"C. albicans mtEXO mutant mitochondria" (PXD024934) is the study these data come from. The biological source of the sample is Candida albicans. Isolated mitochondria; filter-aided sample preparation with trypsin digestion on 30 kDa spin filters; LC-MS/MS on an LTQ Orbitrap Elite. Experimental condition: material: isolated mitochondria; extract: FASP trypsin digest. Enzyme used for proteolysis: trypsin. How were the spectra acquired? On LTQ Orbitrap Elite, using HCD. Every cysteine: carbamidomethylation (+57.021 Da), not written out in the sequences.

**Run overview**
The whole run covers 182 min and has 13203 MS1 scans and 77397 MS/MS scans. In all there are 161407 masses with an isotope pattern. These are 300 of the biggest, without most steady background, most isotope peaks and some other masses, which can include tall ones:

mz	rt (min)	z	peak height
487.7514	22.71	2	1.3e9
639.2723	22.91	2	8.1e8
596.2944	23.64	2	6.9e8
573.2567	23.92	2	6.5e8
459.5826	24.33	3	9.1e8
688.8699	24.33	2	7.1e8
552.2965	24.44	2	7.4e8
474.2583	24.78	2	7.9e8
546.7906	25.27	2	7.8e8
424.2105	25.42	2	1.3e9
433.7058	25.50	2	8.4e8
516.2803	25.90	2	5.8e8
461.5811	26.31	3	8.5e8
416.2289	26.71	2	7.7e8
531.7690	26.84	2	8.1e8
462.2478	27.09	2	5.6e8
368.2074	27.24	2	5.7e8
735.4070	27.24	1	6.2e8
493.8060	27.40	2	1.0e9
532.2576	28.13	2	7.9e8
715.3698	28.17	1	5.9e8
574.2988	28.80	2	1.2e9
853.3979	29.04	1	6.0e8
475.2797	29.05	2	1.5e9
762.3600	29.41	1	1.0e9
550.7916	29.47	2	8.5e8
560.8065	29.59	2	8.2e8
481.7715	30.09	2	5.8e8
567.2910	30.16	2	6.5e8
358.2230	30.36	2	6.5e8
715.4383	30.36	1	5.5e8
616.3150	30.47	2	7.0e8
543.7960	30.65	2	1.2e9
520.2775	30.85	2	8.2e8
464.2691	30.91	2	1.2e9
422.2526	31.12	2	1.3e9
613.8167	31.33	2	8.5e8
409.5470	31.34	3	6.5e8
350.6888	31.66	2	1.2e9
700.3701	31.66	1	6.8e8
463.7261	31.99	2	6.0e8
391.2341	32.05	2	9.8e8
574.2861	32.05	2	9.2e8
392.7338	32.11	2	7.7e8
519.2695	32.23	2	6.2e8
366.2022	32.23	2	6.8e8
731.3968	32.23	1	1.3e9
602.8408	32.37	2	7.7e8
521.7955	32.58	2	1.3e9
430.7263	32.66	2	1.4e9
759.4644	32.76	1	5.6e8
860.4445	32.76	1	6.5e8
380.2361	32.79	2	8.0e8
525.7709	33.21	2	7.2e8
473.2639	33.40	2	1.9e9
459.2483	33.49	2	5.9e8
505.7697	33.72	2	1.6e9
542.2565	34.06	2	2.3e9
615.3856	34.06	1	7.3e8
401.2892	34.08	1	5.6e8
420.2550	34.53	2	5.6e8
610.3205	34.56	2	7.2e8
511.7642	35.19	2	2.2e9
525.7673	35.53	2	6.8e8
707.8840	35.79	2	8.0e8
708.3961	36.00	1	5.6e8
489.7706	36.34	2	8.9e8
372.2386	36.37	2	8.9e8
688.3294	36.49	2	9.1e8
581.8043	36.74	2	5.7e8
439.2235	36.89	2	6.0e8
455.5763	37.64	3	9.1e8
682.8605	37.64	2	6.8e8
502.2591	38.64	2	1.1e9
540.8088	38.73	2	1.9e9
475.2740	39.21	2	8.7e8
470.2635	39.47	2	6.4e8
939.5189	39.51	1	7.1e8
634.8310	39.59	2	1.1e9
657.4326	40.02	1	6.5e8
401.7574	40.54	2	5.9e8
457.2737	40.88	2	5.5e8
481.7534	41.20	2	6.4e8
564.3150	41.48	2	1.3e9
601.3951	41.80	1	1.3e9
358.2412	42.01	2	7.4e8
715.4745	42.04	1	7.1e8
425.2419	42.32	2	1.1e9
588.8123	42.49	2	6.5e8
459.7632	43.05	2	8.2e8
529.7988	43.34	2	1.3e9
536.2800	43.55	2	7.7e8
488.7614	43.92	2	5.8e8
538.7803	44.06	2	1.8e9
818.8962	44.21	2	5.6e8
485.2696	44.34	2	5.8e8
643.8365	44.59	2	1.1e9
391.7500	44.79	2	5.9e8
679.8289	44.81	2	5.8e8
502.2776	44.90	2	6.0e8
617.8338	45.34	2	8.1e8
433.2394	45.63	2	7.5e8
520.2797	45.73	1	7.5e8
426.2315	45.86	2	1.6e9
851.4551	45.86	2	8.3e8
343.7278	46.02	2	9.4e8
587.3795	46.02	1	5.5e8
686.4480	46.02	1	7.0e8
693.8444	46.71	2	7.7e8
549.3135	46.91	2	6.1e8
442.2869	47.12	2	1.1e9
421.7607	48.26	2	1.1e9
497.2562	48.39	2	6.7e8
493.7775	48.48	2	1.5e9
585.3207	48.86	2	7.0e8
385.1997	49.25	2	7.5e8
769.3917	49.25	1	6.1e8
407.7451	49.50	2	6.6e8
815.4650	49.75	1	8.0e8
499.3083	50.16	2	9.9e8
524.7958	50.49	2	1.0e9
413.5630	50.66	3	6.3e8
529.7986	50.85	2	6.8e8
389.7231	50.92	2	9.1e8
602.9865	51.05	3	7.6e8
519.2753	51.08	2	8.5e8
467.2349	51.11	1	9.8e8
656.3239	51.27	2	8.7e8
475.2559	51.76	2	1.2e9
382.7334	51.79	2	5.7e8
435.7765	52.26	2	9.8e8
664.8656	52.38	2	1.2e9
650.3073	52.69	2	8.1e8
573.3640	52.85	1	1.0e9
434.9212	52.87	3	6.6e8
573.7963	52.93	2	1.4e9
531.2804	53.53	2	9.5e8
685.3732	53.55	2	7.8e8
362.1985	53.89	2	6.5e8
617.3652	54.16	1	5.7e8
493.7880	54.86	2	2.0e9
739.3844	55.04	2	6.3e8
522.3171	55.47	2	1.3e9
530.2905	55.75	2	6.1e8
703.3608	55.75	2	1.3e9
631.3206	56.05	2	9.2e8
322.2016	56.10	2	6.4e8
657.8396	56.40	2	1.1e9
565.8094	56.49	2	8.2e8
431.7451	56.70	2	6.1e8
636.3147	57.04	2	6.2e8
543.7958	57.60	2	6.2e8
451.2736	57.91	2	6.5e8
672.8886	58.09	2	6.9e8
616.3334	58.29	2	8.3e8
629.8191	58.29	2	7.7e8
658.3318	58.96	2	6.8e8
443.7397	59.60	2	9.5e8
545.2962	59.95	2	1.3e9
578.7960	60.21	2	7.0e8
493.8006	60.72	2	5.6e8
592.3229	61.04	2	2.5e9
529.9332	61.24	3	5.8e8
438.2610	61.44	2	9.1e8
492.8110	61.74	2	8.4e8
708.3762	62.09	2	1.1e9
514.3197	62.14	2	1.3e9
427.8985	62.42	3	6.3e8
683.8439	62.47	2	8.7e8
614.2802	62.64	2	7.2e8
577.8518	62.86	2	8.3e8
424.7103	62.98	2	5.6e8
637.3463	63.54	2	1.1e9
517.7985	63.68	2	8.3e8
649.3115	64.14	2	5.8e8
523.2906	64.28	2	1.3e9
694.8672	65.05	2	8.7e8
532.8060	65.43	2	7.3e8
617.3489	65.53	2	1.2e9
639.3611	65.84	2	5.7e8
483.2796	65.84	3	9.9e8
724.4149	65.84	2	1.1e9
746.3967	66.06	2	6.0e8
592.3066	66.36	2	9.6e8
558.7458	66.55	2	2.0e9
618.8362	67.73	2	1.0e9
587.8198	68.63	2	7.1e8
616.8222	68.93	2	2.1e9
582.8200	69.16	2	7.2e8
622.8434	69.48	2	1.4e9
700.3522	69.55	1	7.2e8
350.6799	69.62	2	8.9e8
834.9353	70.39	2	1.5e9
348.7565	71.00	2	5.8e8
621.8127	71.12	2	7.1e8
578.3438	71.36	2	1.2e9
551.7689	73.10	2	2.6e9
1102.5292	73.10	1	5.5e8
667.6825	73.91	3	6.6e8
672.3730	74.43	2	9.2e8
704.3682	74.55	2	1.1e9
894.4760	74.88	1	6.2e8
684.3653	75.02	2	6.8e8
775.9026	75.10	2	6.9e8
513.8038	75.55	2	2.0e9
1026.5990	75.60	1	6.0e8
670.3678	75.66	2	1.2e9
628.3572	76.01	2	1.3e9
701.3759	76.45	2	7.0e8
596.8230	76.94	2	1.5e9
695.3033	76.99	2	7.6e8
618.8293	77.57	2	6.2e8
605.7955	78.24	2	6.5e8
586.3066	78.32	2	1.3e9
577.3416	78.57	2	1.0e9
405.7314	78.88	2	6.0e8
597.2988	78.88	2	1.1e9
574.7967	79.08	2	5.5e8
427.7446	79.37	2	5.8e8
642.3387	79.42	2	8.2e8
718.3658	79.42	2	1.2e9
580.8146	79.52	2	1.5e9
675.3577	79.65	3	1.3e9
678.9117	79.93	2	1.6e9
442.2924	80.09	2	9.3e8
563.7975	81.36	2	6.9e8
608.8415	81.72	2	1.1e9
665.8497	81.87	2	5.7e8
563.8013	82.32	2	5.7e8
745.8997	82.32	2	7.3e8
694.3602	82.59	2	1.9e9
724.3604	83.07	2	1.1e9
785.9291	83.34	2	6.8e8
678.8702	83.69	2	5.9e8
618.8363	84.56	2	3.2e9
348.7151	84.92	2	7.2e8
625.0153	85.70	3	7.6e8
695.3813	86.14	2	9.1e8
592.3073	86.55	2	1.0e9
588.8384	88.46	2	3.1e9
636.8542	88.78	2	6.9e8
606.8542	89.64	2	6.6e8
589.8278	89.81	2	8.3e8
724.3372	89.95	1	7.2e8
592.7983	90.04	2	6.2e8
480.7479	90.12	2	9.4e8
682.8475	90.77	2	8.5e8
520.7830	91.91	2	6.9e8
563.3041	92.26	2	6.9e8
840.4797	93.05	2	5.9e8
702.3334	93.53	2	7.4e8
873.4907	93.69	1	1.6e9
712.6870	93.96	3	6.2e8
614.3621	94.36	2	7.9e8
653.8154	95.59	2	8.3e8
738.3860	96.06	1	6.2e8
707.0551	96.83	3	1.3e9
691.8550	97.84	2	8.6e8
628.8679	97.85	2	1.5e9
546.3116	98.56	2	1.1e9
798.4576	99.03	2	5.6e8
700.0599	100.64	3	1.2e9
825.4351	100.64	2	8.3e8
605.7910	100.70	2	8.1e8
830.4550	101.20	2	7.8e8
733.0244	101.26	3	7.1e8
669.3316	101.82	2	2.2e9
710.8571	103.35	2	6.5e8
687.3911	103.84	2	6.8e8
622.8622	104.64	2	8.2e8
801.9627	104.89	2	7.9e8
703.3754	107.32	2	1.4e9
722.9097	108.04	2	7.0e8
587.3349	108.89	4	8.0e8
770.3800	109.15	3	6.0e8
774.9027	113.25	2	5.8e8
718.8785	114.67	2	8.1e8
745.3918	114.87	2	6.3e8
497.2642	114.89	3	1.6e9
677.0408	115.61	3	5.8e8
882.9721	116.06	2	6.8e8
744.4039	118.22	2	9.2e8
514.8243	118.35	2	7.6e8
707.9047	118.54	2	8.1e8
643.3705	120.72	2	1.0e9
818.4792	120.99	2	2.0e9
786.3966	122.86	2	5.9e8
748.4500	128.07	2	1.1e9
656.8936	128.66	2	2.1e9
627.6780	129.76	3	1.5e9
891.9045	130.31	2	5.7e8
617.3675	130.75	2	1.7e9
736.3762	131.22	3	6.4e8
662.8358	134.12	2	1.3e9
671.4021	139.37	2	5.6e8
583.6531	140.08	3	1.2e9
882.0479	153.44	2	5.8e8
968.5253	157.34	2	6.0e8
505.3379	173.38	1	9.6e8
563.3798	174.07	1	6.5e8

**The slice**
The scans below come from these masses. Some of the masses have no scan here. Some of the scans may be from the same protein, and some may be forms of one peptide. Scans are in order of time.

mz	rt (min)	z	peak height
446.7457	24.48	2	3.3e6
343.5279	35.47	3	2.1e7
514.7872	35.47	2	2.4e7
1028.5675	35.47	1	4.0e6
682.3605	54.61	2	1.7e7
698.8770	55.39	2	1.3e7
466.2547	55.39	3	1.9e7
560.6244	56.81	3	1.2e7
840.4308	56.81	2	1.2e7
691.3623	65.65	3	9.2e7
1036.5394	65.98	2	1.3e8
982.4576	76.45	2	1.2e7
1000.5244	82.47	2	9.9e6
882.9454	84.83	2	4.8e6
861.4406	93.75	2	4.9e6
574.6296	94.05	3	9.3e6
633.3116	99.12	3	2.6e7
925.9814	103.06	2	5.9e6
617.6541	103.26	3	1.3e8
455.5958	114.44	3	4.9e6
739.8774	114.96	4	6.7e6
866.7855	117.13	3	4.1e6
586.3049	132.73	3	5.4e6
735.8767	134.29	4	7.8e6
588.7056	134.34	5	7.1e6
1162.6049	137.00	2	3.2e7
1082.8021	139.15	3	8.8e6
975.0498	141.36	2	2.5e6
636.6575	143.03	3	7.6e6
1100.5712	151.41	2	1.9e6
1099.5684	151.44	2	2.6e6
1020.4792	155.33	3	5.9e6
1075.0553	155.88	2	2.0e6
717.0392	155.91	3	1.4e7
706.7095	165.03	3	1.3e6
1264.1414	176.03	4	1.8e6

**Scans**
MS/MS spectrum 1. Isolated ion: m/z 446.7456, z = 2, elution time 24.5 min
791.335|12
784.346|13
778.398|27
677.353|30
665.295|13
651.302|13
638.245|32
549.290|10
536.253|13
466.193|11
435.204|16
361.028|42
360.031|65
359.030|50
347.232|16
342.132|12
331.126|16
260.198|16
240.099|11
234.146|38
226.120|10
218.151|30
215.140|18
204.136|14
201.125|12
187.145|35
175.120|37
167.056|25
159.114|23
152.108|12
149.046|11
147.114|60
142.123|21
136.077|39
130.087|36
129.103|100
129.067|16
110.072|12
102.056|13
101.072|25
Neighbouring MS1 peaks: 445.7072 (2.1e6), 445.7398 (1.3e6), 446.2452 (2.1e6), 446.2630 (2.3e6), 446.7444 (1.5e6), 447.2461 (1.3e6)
Proposed sequence: LTSDQLSK as its M+1 isotope
Match probability: 99%
Protein: Phosphatidate phosphatase (SMP2, Q5ALW4)
Identified fragments:
101.07	imm. Q
129.10	y1-18
130.09	y1-17
147.11	y1
187.15	a2
215.14	b2
234.15	y2
331.13	int. SDQ
347.23	y3
677.35	y6
778.40	y7

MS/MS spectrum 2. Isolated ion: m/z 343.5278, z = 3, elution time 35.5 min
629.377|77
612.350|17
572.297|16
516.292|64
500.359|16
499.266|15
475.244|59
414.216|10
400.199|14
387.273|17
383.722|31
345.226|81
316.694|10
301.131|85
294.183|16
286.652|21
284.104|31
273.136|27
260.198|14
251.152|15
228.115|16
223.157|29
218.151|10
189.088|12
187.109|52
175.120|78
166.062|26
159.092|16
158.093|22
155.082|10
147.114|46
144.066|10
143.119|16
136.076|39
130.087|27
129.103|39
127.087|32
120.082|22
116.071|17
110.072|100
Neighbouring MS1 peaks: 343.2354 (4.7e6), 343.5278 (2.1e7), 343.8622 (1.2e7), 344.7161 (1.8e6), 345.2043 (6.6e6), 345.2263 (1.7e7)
Proposed sequence: VYHIGNGIR
Match probability: 99%
Protein: Uncharacterized protein (CAALFM_C201690WA, Q5ALU6)
Identified fragments:
110.07	imm. H
136.08	imm. Y
158.09	y1-17
175.12	y1
223.16	int. HI-28
251.15	int. HI
273.14	int. YH-28
301.13	int. YH
345.23	y3
383.72	y7(2+)
400.20	b3
414.22	int. YHI
499.27	y5-17
516.29	y5
612.35	y6-17
629.38	y6

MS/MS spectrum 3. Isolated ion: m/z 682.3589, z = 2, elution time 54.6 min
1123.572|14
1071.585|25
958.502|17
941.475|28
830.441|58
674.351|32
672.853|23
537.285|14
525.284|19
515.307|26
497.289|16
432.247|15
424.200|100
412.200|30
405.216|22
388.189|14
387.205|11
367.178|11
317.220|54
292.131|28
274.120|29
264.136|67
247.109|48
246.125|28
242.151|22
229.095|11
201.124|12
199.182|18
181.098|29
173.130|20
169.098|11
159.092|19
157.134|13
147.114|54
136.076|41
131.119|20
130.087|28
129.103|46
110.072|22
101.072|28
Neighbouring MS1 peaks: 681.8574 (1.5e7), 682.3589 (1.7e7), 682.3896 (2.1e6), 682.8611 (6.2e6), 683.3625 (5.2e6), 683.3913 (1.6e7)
Proposed sequence: QYLQGVNQDGIK as its M+1 isotope
Match probability: 99%
Protein: Phosphatidate phosphatase (SMP2, Q5ALW4)
Identified fragments:
101.07	a1
129.10	y1-18
130.09	y1-17
136.08	imm. Y
147.11	y1
242.15	int. LQ
264.14	a2
274.12	b2-18
292.13	b2
317.22	y3
387.21	b3-18
388.19	b3-17
405.22	b3
432.25	y4
672.85	prec-18(2+)
674.35	y6
830.44	y8
941.48	y9-17
958.50	y9
1071.59	y10

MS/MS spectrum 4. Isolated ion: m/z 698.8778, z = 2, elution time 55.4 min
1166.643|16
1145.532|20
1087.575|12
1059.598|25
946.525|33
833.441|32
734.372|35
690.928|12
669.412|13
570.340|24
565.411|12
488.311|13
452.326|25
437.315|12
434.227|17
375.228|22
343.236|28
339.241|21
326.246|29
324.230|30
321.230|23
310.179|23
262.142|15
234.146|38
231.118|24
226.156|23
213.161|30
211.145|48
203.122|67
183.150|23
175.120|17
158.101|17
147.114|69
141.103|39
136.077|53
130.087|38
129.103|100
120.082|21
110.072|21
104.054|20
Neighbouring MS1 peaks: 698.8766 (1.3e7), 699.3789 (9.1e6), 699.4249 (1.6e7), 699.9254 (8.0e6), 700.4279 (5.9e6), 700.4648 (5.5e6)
Proposed sequence: MVFNRPIQTYK
Match probability: 90%
Protein: Proteasome subunit alpha type (PRE5, A0A1D8PRH6)
Identified fragments:
104.05	imm. M
120.08	imm. F
129.10	y1-18
130.09	y1-17
136.08	imm. Y
147.11	y1
203.12	a2
231.12	b2
310.18	y2
1087.58	b9
1166.64	y9
Probable co-eluting peptide: KPLIIVGSGVAESK (2+, m/z 699.42): b2 226.16, y2 234.15, b3 339.24, y4 434.23, b4 452.33, b5 565.41, y8 734.37, y9 833.44, y10 946.53

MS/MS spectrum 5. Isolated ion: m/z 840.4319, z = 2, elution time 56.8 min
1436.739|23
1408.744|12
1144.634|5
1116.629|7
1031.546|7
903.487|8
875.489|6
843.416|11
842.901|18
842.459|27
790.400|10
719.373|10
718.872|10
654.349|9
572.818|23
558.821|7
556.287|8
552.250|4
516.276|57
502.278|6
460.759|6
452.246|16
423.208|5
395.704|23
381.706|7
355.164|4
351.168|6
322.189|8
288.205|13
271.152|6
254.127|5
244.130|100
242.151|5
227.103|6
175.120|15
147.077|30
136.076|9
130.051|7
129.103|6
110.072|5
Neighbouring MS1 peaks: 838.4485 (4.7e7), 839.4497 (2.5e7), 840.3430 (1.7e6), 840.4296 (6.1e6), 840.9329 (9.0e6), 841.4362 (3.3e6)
Proposed sequence: NRPTSPHLQIYEPQ
Match probability: 99%
Protein: Uncharacterized protein (CAALFM_C201690WA, Q5ALU6)
Identified fragments:
110.07	imm. H
130.05	y1-17
136.08	imm. Y
147.08	y1
227.10	y2-17
242.15	int. LQ
244.13	y2
254.13	b2-17
271.15	b2
355.16	y3-18
395.70	b7(2+)
452.25	b8(2+)
516.28	b9(2+)
556.29	b5
572.82	b10(2+)
654.35	b11(2+)
718.87	b12(2+)
719.37	b12(2+) iso1
790.40	b7
875.49	a8
903.49	b8
1031.55	b9
1116.63	a10
1144.63	b10
1408.74	a12
1436.74	b12

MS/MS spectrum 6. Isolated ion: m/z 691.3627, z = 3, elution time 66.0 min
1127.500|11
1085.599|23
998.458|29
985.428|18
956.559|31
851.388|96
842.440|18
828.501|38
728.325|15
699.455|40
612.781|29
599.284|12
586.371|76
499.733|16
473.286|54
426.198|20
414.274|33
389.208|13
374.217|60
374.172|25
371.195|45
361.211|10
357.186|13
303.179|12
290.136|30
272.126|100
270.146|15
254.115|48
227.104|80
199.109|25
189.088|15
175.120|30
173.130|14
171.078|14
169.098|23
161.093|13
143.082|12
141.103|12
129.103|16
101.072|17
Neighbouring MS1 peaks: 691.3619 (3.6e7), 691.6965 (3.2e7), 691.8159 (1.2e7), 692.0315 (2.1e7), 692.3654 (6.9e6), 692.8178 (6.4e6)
Proposed sequence: TSTVPATSNQEQEILVAQR
Match probability: 99%
Protein: Uncharacterized protein (CAALFM_C201690WA, Q5ALU6)
Identified fragments:
101.07	imm. Q
141.10	int. PA-28
161.09	a2
169.10	int. PA
171.08	b2-18
175.12	y1
189.09	b2
270.15	int. PAT
272.13	b3-18
290.14	b3
303.18	y2
361.21	a4
371.20	b4-18
374.17	int. ATSN
374.22	y3
389.21	b4
473.29	y4
586.37	y5
599.28	int. PATSNQ
699.46	y6
828.50	y7
842.44	y15(2+)
956.56	y8
1085.60	y9

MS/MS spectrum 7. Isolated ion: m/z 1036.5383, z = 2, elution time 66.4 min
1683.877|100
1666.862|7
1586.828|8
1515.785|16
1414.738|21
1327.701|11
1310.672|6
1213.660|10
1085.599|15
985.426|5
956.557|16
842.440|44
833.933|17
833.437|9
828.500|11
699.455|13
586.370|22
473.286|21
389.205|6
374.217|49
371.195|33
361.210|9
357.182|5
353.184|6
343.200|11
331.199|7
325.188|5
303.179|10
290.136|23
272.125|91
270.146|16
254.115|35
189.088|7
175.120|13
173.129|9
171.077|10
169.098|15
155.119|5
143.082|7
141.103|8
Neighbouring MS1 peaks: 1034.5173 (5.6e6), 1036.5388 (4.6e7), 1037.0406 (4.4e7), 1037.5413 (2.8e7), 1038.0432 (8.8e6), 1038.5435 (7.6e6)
The same neutral mass as scan 6, at another charge and at about the same time. Shared peaks include that scan's y3, y4, y5, y6, y7, y8, y9 and y15(2+).
Proposed sequence: TSTVPATSNQEQEILVAQR
Match probability: 99%
Protein: Uncharacterized protein (CAALFM_C201690WA, Q5ALU6)
Identified fragments:
141.10	int. PA-28
169.10	int. PA
171.08	b2-18
175.12	y1
189.09	b2
270.15	int. PAT
272.13	b3-18
290.14	b3
303.18	y2
357.18	int. PATS
361.21	a4
371.20	b4-18
374.22	y3
389.21	b4
473.29	y4
586.37	y5
699.46	y6
828.50	y7
833.44	y15-18(2+)
833.93	y15-17(2+)
842.44	y15(2+)
956.56	y8
1085.60	y9
1213.66	y10
1310.67	y11-17
1327.70	y11
1414.74	y12
1515.79	y13
1586.83	y14
1666.86	y15-17
1683.88	y15

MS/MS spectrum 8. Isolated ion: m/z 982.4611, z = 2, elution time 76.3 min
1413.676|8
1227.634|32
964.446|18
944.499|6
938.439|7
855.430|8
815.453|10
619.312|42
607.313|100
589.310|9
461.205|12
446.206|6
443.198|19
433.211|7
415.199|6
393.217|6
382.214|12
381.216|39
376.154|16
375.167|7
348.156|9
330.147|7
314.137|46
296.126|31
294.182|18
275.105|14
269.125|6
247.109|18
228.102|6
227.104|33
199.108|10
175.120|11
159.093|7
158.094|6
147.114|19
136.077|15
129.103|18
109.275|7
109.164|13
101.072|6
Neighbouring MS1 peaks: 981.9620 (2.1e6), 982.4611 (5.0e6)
Proposed sequence: YSGNQGEPWEGHGYILR as its M+1 isotope
Match probability: 75%
Next best: YSGN(+0.98)QGEPWEGHGYILR - 10%; another sequence or form - 15%
Protein: ATP-dependent RNA helicase (NAM7, Q5A507)
Identified fragments for the first candidate:
101.07	imm. Q
136.08	imm. Y
158.09	y1-17
159.09	imm. W
175.12	y1
815.45	y7
944.50	y8
1227.63	y10

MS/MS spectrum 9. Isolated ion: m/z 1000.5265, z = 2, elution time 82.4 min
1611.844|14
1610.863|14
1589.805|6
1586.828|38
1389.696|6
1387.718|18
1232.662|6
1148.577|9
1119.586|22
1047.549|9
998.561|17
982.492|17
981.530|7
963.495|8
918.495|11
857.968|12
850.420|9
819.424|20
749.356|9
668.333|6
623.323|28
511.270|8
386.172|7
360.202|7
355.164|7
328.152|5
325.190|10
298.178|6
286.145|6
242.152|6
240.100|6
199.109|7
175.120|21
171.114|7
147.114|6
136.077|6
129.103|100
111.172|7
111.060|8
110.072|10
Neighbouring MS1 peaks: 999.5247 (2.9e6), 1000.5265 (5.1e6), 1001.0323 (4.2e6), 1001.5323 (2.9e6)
Proposed sequence: DGIKPEQIGVITPYEGQR
Match probability: 90%
Protein: ATP-dependent RNA helicase (NAM7, Q5A507)
Identified fragments:
136.08	imm. Y
175.12	y1
286.15	b3
355.16	int. PEQ
360.20	y3
749.36	y6
850.42	y7
857.97	y15(2+)
963.50	y8
1119.59	y10
1232.66	y11
1586.83	y14

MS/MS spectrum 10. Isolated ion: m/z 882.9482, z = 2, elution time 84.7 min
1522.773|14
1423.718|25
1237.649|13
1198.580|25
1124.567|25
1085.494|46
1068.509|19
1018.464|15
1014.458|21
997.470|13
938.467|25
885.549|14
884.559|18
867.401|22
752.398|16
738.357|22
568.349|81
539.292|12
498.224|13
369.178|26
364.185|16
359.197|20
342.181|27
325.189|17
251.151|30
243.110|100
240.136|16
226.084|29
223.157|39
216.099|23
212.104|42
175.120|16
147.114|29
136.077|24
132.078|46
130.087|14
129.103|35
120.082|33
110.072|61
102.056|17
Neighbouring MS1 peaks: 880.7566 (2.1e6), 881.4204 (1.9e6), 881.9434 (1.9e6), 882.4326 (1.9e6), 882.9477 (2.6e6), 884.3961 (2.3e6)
Proposed sequence: NQVGELSVADTNNYLK
Match probability: 90%
Protein: ATP-dependent RNA helicase (NAM7, Q5A507)
Identified fragments:
102.06	imm. E
129.10	y1-18
130.09	y1-17
136.08	imm. Y
147.11	y1
226.08	b2-17
243.11	b2
342.18	b3
752.40	y6
938.47	y8
1124.57	y10
1237.65	y11
1423.72	y13
1522.77	y14

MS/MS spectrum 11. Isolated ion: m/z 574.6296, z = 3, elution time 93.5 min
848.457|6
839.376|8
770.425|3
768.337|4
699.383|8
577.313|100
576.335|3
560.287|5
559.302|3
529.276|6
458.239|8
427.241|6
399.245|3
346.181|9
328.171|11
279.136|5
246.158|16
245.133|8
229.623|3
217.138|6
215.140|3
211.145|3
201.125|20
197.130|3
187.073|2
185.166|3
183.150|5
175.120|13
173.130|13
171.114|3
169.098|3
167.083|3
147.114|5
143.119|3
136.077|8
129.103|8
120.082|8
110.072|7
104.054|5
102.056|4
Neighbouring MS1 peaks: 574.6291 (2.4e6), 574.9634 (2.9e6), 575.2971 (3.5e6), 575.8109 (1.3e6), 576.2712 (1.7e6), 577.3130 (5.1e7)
Proposed sequence: IDDHMGVALAGLAPDAR
Match probability: 99%
Protein: Proteasome subunit alpha type (PRE5, A0A1D8PRH6)
Identified fragments:
104.05	imm. M
110.07	imm. H
175.12	y1
201.13	a2
229.62	y4(2+)
246.16	y2
458.24	y4
529.28	y5
699.38	y7
768.34	b7
770.43	y8
839.38	b8

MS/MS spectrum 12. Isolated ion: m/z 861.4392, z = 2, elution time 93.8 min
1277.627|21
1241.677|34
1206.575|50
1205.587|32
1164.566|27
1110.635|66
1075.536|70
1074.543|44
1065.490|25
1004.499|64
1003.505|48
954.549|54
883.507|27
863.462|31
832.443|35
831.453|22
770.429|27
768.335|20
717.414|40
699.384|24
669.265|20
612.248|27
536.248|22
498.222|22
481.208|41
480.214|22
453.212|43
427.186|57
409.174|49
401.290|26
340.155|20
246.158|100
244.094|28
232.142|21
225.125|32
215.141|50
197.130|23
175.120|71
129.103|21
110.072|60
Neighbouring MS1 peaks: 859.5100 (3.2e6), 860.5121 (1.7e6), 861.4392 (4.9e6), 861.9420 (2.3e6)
The same neutral mass as scan 11, in a different charge state and at about the same time. Recurring here: that scan's b7, y1, y2 and y7.
Proposed sequence: IDDHMGVALAGLAPDAR
Match probability: 99%
Protein: Proteasome subunit alpha type (PRE5, A0A1D8PRH6)
Identified fragments:
110.07	imm. H
175.12	y1
246.16	y2
453.21	a4
481.21	b4
612.25	b5
669.27	b6
699.38	y7
768.34	b7
883.51	y9
954.55	y10
1110.64	y12
1241.68	y13
Probable co-eluting peptide: ELDSAMAGDNCGVLLR (2+, m/z 860.91): y3 401.29, y6 717.41, y7 831.45, y9 1003.51, y10 1074.54, y11 1205.59

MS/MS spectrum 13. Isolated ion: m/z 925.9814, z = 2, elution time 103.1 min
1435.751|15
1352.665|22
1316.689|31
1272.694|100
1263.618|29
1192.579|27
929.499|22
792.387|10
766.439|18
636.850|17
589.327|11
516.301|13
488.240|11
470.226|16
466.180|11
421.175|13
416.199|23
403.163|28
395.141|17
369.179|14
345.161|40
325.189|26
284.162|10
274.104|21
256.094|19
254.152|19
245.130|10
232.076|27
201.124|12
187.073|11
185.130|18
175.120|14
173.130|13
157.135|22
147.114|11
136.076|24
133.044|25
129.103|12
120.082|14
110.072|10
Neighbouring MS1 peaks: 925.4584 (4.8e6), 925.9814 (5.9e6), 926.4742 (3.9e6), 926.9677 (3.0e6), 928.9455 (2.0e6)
Proposed sequence: AICAYPFVYHIGNGIR
Match probability: 90%
Protein: Uncharacterized protein (CAALFM_C201690WA, Q5ALU6)
Identified fragments:
110.07	imm. H
120.08	imm. F
133.04	imm. C(cam)
136.08	imm. Y
157.14	a2
175.12	y1
185.13	b2
232.08	int. CA
245.13	int. PF
345.16	b3
395.14	int. CAY
416.20	b4
636.85	y11(2+)
766.44	y7
929.50	y8
1272.69	y11
1435.75	y12

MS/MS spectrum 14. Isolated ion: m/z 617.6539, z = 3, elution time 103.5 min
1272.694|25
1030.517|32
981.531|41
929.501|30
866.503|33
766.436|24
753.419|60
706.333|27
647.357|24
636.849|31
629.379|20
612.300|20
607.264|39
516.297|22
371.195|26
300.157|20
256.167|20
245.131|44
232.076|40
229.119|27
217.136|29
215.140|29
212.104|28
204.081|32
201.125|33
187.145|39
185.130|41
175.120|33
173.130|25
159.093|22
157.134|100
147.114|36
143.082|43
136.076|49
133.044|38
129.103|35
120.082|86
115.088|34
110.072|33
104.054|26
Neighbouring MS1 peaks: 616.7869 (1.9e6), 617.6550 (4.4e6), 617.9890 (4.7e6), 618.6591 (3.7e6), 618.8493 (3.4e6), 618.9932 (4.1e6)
Same neutral mass as scan 13, at another charge and at about the same time. Recurring here: that scan's b2, y1, y7, y8, y11 and y11(2+).
Proposed sequence: AICAYPFVYHIGNGIR
Match probability: 90%
Protein: Uncharacterized protein (CAALFM_C201690WA, Q5ALU6)
Identified fragments:
110.07	imm. H
120.08	imm. F
133.04	imm. C(cam)
136.08	imm. Y
157.13	a2
175.12	y1
185.13	b2
516.30	y5
629.38	y6
636.85	y11(2+)
766.44	y7
929.50	y8
1272.69	y11

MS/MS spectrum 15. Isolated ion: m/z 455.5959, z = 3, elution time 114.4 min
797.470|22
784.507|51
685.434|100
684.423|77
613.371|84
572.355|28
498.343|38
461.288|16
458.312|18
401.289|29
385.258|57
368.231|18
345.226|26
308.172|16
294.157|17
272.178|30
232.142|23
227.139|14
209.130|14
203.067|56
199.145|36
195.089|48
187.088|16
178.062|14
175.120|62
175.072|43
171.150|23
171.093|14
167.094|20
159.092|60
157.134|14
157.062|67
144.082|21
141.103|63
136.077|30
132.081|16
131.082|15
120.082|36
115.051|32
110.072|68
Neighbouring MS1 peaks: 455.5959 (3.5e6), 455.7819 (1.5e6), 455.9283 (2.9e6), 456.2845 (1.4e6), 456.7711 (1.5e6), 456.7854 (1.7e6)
Proposed sequence: SDALGHVLNLIGR
Match probability: 99%
Protein: Phosphatidate phosphatase (SMP2, Q5ALW4)
Identified fragments:
110.07	imm. H
175.07	a2
175.12	y1
203.07	b2
232.14	y2
294.16	int. GHV
308.17	int. LGH
345.23	y3
458.31	y4
461.29	y8(2+)
572.36	y5
685.43	y6
784.51	y7

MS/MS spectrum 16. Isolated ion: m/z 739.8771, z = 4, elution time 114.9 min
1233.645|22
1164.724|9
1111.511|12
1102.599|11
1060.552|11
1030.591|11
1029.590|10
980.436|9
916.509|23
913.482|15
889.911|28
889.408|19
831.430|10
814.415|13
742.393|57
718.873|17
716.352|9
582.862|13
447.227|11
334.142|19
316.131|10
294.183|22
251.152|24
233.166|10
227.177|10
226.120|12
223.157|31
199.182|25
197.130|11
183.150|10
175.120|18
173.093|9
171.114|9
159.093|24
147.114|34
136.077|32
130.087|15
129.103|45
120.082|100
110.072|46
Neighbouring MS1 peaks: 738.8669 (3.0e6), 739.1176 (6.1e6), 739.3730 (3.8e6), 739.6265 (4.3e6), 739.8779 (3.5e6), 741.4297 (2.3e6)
Proposed sequence: NRPTSPHLQIYEPQLTWIM(+15.99)SSFHR as its M+2 isotope
Match probability: 60%
Next best: another sequence or form - 40%
Protein: Uncharacterized protein (CAALFM_C201690WA, Q5ALU6), if the peptide is right
Identified fragments:
110.07	imm. H
120.08	imm. F
136.08	imm. Y
159.09	imm. W
175.12	y1
716.35	y6-64
718.87	b12(2+)
831.43	b14(2+)

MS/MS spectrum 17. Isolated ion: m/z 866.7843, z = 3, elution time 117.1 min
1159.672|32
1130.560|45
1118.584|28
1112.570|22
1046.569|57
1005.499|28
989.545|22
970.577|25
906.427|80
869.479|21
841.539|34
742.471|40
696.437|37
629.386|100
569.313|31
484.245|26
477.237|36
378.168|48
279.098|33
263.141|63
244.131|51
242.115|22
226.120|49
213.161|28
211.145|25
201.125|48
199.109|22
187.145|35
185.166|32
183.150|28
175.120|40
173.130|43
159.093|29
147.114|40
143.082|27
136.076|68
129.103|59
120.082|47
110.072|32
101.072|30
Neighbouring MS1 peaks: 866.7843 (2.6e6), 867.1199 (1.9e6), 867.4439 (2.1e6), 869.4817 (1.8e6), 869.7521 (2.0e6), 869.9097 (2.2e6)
Proposed sequence: AATINDIDNNKEAEQEVLPILMR as its M+1 isotope
Match probability: 85%
Next best: another sequence or form - 15%
Protein: ATP-dependent RNA helicase (NAM7, Q5A507)
Identified fragments:
101.07	imm. Q
143.08	b2
175.12	y1
226.12	b3-18
244.13	b3
629.39	y5
742.47	y6
841.54	y7
970.58	y8

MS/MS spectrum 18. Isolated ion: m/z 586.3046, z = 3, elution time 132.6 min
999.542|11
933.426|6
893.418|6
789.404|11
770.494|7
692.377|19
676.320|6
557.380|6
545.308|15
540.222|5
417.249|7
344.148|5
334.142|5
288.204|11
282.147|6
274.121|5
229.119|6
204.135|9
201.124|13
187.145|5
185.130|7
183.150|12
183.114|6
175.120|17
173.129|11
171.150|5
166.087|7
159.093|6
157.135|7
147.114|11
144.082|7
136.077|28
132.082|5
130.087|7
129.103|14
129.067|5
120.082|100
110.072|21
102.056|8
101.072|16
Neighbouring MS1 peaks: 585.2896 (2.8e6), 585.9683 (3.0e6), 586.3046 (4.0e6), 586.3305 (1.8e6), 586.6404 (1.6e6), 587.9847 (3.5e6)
Proposed sequence: DWTHPGVASLFQEIR as its M+1 isotope
Match probability: 90%
Protein: Phosphatidate phosphatase (SMP2, Q5ALW4)
Identified fragments:
101.07	imm. Q
102.06	imm. E
110.07	imm. H
120.08	imm. F
159.09	imm. W
173.13	int. SL-28
175.12	y1
183.11	int. SL-18
201.12	int. SL
274.12	a2
288.20	y2
417.25	y3
540.22	b4
545.31	y4
692.38	y5
933.43	b9-18

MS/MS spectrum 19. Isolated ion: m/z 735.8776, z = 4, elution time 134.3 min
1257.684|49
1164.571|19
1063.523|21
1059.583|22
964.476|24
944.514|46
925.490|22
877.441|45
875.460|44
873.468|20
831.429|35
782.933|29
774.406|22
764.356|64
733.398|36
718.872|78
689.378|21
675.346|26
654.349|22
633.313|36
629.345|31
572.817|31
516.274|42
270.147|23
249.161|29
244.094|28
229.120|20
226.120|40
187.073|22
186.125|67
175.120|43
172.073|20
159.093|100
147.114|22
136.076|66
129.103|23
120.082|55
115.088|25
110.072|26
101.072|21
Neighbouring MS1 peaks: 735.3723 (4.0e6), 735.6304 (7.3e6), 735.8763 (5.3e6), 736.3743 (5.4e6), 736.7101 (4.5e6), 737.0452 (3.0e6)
Proposed sequence: NRPTSPHLQIYEPQLTWIMSSFHR as its M+2 isotope
Match probability: 90%
Protein: Uncharacterized protein (CAALFM_C201690WA, Q5ALU6)
Identified fragments:
101.07	imm. Q
110.07	imm. H
120.08	imm. F
136.08	imm. Y
159.09	imm. W
175.12	y1
226.12	int. PQ
516.27	b9(2+)
572.82	b10(2+)
633.31	y5
654.35	b11(2+)
718.87	b12(2+)
764.36	y6
831.43	b14(2+)
877.44	y7
1063.52	y8
1164.57	y9

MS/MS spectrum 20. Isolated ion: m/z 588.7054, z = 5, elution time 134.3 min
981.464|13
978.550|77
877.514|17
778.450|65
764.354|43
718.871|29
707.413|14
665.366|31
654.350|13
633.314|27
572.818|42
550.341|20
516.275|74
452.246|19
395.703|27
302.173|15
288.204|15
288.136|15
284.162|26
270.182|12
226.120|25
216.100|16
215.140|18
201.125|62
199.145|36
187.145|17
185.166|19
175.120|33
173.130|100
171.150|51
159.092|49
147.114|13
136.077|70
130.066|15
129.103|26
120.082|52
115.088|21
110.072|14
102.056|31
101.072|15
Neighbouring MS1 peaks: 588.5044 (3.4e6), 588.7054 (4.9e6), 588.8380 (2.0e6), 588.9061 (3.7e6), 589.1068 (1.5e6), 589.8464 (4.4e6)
Proposed sequence: NRPTSPHLQIYEPQLTWIMSSFHR as its M+1 isotope
Match probability: 90%
Protein: Uncharacterized protein (CAALFM_C201690WA, Q5ALU6)
Identified fragments:
101.07	imm. Q
102.06	imm. E
110.07	imm. H
120.08	imm. F
136.08	imm. Y
159.09	imm. W
175.12	y1
187.15	int. LT-28
215.14	int. LT
226.12	int. PQ
288.14	int. TW
395.70	b7(2+)
452.25	b8(2+)
516.28	b9(2+)
572.82	b10(2+)
633.31	y5
654.35	b11(2+)
718.87	b12(2+)
764.35	y6

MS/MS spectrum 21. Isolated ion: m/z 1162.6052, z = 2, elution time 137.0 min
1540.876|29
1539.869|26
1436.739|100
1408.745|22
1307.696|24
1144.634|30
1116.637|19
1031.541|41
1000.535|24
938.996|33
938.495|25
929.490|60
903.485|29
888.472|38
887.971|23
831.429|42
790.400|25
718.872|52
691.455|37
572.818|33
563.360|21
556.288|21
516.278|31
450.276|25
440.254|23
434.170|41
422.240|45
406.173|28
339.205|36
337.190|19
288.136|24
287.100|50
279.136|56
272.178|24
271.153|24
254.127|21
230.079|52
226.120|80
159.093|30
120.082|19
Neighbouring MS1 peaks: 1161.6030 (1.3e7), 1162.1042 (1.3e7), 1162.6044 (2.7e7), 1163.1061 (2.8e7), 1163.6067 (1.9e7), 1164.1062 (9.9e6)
Compared with scan 5, this peptide measures about 644.35 Da heavier. Shared peaks include that scan's b7, b8, b9, b9(2+), b10, b10(2+), b12 and b12(2+). Shifted by that mass: scan 5's y2 to 888.47 (y7 here).
Proposed sequence: NRPTSPHLQIYEPQLTWIM
Match probability: 99%
Protein: Uncharacterized protein (CAALFM_C201690WA, Q5ALU6)
Identified fragments:
159.09	imm. W
226.12	int. PQ
254.13	b2-17
271.15	b2
288.14	int. TW
339.21	int. PQL
440.25	int. PQLT
516.28	b9(2+)
556.29	b5
572.82	b10(2+)
718.87	b12(2+)
790.40	b7
831.43	b14(2+)
887.97	b15(2+)
888.47	y7
903.49	b8
929.49	b16-18(2+)
938.50	b16(2+)
939.00	b16(2+) iso1
1031.54	b9
1116.64	a10
1144.63	b10
1307.70	b11
1408.75	a12
1436.74	b12

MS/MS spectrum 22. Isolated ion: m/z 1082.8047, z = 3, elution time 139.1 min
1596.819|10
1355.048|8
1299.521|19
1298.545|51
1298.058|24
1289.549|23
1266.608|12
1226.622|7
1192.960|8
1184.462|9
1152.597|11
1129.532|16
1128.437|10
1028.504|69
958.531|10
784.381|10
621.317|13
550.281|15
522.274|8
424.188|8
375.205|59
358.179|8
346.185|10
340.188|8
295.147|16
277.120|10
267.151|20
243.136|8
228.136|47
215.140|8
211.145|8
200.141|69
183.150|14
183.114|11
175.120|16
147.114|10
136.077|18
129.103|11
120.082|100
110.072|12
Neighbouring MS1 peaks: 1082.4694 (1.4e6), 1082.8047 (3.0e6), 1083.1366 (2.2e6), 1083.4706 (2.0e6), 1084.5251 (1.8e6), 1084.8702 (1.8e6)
Proposed sequence: NLFFEPIEGNEDDNDDDHTPFYAGFGNR as its M+1 isotope
Match probability: 98%
Protein: Phosphatidate phosphatase (SMP2, Q5ALW4)
Identified fragments:
110.07	imm. H
120.08	imm. F
136.08	imm. Y
175.12	y1
183.15	int. PI-28
200.14	a2
211.15	int. PI
215.14	int. IE-28
228.14	b2
243.14	int. IE
267.15	int. FF-28
277.12	int. FE
295.15	int. FF
340.19	int. EPI
346.19	y3
358.18	b3-17
375.21	b3
424.19	int. FFE
522.27	b4
550.28	y5
621.32	y6
784.38	y7
1028.50	y9
1128.44	y20(2+)
1129.53	y10
1184.46	y21-17(2+)
1192.96	y21(2+)
1266.61	y11
1289.55	y23-17(2+)
1298.06	y23(2+)

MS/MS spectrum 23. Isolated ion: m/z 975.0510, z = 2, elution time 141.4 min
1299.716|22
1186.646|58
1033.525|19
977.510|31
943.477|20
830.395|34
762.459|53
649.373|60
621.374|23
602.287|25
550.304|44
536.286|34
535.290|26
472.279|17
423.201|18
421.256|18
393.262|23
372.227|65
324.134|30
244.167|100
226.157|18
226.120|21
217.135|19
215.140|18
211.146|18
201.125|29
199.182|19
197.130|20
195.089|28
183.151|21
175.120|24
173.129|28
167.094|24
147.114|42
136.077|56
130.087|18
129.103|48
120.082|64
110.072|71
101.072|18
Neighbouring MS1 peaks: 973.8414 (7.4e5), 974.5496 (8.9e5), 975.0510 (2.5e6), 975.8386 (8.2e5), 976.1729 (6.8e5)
Proposed sequence: LLGHEVLPIEFDIDLPK as its M+1 isotope
Match probability: 90%
Protein: ATP-dependent RNA helicase (NAM7, Q5A507)
Identified fragments:
110.07	imm. H
120.08	imm. F
129.10	y1-18
130.09	y1-17
147.11	y1
167.09	int. GH-28
183.15	int. LP-28
195.09	int. GH
199.18	a2
211.15	int. LP
226.16	y2-18
244.17	y2
324.13	int. GHE
393.26	a4
421.26	b4
423.20	int. GHEV
472.28	y4
550.30	b5
602.29	int. PIEFD
621.37	a6
649.37	b6
762.46	b7
1186.65	y10
1299.72	y11

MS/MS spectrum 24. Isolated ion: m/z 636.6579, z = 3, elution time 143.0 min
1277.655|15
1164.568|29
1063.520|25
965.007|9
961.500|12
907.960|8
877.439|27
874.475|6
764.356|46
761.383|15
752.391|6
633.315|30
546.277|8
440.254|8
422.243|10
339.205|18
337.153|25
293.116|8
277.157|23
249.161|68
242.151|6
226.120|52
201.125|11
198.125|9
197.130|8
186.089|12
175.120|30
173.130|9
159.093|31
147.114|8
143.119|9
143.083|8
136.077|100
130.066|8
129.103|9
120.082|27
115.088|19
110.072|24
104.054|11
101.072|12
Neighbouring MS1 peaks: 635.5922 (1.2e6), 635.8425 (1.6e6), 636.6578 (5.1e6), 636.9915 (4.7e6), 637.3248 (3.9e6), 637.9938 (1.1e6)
Proposed sequence: IYEPQLTWIMSSFHR
Match probability: 99%
Protein: Uncharacterized protein (CAALFM_C201690WA, Q5ALU6)
Identified fragments:
101.07	imm. Q
104.05	imm. M
110.07	imm. H
120.08	imm. F
136.08	imm. Y
159.09	imm. W
175.12	y1
198.13	int. PQ-28
226.12	int. PQ
242.15	int. QL
249.16	a2
277.16	b2
293.12	int. YE
339.21	int. PQL
440.25	int. PQLT
546.28	y4
633.32	y5
764.36	y6
877.44	y7
1063.52	y8
1164.57	y9
1277.66	y10

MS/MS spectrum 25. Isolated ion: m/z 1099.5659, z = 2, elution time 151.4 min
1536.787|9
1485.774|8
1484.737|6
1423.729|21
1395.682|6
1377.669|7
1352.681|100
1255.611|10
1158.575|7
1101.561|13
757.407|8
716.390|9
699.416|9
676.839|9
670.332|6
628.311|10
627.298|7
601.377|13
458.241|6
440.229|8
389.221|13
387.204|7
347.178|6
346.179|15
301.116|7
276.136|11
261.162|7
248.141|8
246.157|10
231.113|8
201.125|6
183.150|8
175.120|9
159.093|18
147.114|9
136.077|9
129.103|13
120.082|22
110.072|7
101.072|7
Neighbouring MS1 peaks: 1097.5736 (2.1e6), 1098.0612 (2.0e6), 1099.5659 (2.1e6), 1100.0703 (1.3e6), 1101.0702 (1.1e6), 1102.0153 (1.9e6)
Proposed sequence: QFLSWLAPPPTEDDLIEAR
Match probability: 99%
Protein: ATP-dependent RNA helicase (NAM7, Q5A507)
Identified fragments:
101.07	a1
120.08	imm. F
159.09	imm. W
175.12	y1
201.13	int. LS
246.16	y2
248.14	a2
261.16	int. FL
276.14	b2
387.20	int. LSW
389.22	b3
458.24	b4-18
601.38	y5
628.31	y11(2+)
676.84	y12(2+)
716.39	y6
757.41	b6-18
1158.58	y10
1255.61	y11
1352.68	y12
1423.73	y13
1536.79	y14

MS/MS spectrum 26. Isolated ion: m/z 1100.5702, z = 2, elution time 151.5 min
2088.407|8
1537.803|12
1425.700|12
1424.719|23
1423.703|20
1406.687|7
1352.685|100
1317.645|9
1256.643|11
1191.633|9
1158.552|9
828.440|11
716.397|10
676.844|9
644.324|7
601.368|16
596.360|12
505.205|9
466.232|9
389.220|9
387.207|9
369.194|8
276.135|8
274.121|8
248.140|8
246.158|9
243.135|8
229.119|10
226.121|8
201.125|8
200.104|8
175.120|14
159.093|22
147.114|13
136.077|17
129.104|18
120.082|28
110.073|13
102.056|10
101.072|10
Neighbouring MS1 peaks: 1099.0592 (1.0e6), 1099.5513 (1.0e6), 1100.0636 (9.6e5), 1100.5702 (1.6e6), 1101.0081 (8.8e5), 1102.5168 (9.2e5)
Proposed sequence: QFLSWLAPPPTEDDLIEAR as its M+2 isotope
Match probability: 99%
Protein: ATP-dependent RNA helicase (NAM7, Q5A507)
Identified fragments:
101.07	a1
102.06	imm. E
120.08	imm. F
159.09	imm. W
175.12	y1
201.13	int. LS
229.12	int. DL
243.14	int. IE
246.16	y2
248.14	a2
274.12	int. SW
276.14	b2
369.19	int. LSW-18
387.21	int. LSW
389.22	b3
601.37	y5
644.32	b5-18
676.84	y12(2+)
716.40	y6
828.44	b7-18
1158.55	y10
1352.69	y12
1406.69	y13-17
1423.70	y13

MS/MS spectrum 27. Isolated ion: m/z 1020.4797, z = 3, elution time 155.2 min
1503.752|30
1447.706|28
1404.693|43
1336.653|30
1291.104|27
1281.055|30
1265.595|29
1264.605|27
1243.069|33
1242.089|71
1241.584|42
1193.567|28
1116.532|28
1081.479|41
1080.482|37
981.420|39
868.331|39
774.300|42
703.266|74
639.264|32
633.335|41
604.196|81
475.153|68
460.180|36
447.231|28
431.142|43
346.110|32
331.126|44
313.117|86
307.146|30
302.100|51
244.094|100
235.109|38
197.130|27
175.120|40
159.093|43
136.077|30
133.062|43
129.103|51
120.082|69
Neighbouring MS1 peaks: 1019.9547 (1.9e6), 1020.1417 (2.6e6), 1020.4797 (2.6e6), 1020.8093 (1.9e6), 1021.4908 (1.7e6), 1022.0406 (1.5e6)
Proposed sequence: DQSFVSYDDENVQQWLDKLDSVSNAR as its M+1 isotope
Match probability: 90%
Protein: Proteasome subunit alpha type (PRE5, A0A1D8PRH6)
Identified fragments:
120.08	imm. F
136.08	imm. Y
159.09	imm. W
175.12	y1
244.09	b2
313.12	b3-18
331.13	b3
447.23	y4
460.18	b4-18
633.34	y6
1116.53	y19(2+)
1241.58	y21(2+)
1242.09	y21(2+) iso1

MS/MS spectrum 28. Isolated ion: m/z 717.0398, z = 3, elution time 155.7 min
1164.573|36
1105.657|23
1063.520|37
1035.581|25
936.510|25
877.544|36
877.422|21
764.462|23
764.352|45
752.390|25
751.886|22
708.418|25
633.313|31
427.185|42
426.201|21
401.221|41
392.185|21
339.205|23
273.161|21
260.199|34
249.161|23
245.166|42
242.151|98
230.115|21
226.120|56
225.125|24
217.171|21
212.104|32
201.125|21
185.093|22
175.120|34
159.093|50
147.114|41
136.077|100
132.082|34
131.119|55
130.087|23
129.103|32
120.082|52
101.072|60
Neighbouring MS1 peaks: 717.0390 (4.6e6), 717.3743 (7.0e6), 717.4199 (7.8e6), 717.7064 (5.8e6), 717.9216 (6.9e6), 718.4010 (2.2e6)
Relative to scan 24, the neutral mass is about 241.15 Da heavier. Recurring here: that scan's y1, y5, y6, y8 and y9.
Proposed sequence: LQIYEPQLTWIMSSFHR
Match probability: 99%
Protein: Uncharacterized protein (CAALFM_C201690WA, Q5ALU6)
Identified fragments:
101.07	imm. Q
120.08	imm. F
136.08	imm. Y
159.09	imm. W
175.12	y1
225.13	b2-17
242.15	b2
339.21	int. PQL
401.22	int. LTW
633.31	y5
751.89	y12(2+)
752.39	y12(2+) iso1
764.35	y6
1063.52	y8
1164.57	y9

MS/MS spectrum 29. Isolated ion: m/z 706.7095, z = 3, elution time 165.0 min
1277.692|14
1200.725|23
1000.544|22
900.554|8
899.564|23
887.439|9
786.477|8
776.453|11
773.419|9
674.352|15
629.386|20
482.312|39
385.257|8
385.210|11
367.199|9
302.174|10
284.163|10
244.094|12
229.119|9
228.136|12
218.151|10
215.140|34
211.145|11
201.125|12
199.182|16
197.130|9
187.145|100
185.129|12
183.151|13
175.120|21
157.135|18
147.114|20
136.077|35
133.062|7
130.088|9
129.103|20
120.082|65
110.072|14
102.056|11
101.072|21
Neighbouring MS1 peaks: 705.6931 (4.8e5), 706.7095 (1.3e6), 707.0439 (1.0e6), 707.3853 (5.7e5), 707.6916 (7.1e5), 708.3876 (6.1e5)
Proposed sequence: SSYLHIGELVDQFFPPIR
Match probability: 90%
Protein: Phosphatidate phosphatase (SMP2, Q5ALW4)
Identified fragments:
101.07	imm. Q
102.06	imm. E
110.07	imm. H
120.08	imm. F
136.08	imm. Y
175.12	y1
385.26	y3
482.31	y4
629.39	y5
776.45	y6
887.44	b8

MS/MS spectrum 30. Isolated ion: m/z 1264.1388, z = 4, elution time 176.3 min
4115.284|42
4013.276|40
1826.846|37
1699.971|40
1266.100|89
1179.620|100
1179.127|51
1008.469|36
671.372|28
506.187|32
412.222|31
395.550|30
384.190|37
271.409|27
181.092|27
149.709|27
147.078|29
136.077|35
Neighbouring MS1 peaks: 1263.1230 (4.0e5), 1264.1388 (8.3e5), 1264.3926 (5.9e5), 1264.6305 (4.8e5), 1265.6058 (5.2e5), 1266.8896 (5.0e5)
Proposed sequence: none found

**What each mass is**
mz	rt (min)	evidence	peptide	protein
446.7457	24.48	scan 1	LTSDQLSK as its M+1 isotope	SMP2
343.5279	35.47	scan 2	VYHIGNGIR	Uncharacterized protein (Q5ALU6)
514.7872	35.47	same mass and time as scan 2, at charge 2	VYHIGNGIR	Uncharacterized protein (Q5ALU6)
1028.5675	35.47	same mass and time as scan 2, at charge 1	VYHIGNGIR	Uncharacterized protein (Q5ALU6)
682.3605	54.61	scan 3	QYLQGVNQDGIK as its M+1 isotope	SMP2
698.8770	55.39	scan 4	MVFNRPIQTYK	PRE5
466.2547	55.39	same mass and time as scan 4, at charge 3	MVFNRPIQTYK	PRE5
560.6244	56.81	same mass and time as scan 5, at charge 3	NRPTSPHLQIYEPQ	Uncharacterized protein (Q5ALU6)
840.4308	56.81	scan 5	NRPTSPHLQIYEPQ	Uncharacterized protein (Q5ALU6)
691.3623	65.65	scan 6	TSTVPATSNQEQEILVAQR	Uncharacterized protein (Q5ALU6)
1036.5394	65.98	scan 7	TSTVPATSNQEQEILVAQR	Uncharacterized protein (Q5ALU6)
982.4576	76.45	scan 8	YSGNQGEPWEGHGYILR as its M+1 isotope (uncertain)	NAM7
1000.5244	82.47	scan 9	DGIKPEQIGVITPYEGQR	NAM7
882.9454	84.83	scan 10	NQVGELSVADTNNYLK	NAM7
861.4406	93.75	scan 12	IDDHMGVALAGLAPDAR	PRE5
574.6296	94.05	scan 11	IDDHMGVALAGLAPDAR	PRE5
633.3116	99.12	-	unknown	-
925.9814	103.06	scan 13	AICAYPFVYHIGNGIR	Uncharacterized protein (Q5ALU6)
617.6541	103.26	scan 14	AICAYPFVYHIGNGIR	Uncharacterized protein (Q5ALU6)
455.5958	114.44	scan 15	SDALGHVLNLIGR	SMP2
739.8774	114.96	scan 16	NRPTSPHLQIYEPQLTWIM(+15.99)SSFHR as its M+2 isotope (uncertain)	Uncharacterized protein (Q5ALU6), if the peptide is right
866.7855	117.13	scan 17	AATINDIDNNKEAEQEVLPILMR as its M+1 isotope	NAM7
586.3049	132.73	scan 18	DWTHPGVASLFQEIR as its M+1 isotope	SMP2
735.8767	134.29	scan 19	NRPTSPHLQIYEPQLTWIMSSFHR as its M+2 isotope	Uncharacterized protein (Q5ALU6)
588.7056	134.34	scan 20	NRPTSPHLQIYEPQLTWIMSSFHR as its M+1 isotope	Uncharacterized protein (Q5ALU6)
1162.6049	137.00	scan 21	NRPTSPHLQIYEPQLTWIM	Uncharacterized protein (Q5ALU6)
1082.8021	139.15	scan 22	NLFFEPIEGNEDDNDDDHTPFYAGFGNR as its M+1 isotope	SMP2
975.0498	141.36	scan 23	LLGHEVLPIEFDIDLPK as its M+1 isotope	NAM7
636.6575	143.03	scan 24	IYEPQLTWIMSSFHR	Uncharacterized protein (Q5ALU6)
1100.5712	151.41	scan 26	QFLSWLAPPPTEDDLIEAR as its M+2 isotope	NAM7
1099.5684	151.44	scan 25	QFLSWLAPPPTEDDLIEAR	NAM7
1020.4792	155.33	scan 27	DQSFVSYDDENVQQWLDKLDSVSNAR as its M+1 isotope	PRE5
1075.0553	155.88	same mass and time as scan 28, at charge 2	LQIYEPQLTWIMSSFHR	Uncharacterized protein (Q5ALU6)
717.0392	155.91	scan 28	LQIYEPQLTWIMSSFHR	Uncharacterized protein (Q5ALU6)
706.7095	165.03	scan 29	SSYLHIGELVDQFFPPIR	SMP2
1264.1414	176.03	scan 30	unknown	-

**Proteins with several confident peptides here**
- Scans 1, 3, 15, 18, 22 and 29: 6 peptides of Phosphatidate phosphatase (SMP2, Q5ALW4). These scans cover residues 289-296, 342-369, 391-402, 441-468 and 506-523 of its 781 residues.
- Scans 2, 5, 6, 7, 13, 14, 19, 20, 21, 24 and 28: 8 peptides of Uncharacterized protein (CAALFM_C201690WA, Q5ALU6). These scans cover residues 32-50, 52-75 and 124-139 of its 176 residues. Scan 16 may belong here too.
- Scans 4, 11, 12 and 27: 3 peptides of Proteasome subunit alpha type (PRE5, A0A1D8PRH6). These scans cover residues 66-82, 97-107 and 219-244 of its 283 residues.
- Scans 8, 9, 10, 17, 23, 25 and 26: 6 peptides of ATP-dependent RNA helicase (NAM7, Q5A507). These scans cover residues 204-222, 241-263, 335-351, 415-431, 551-566 and 752-769 of its 1019 residues.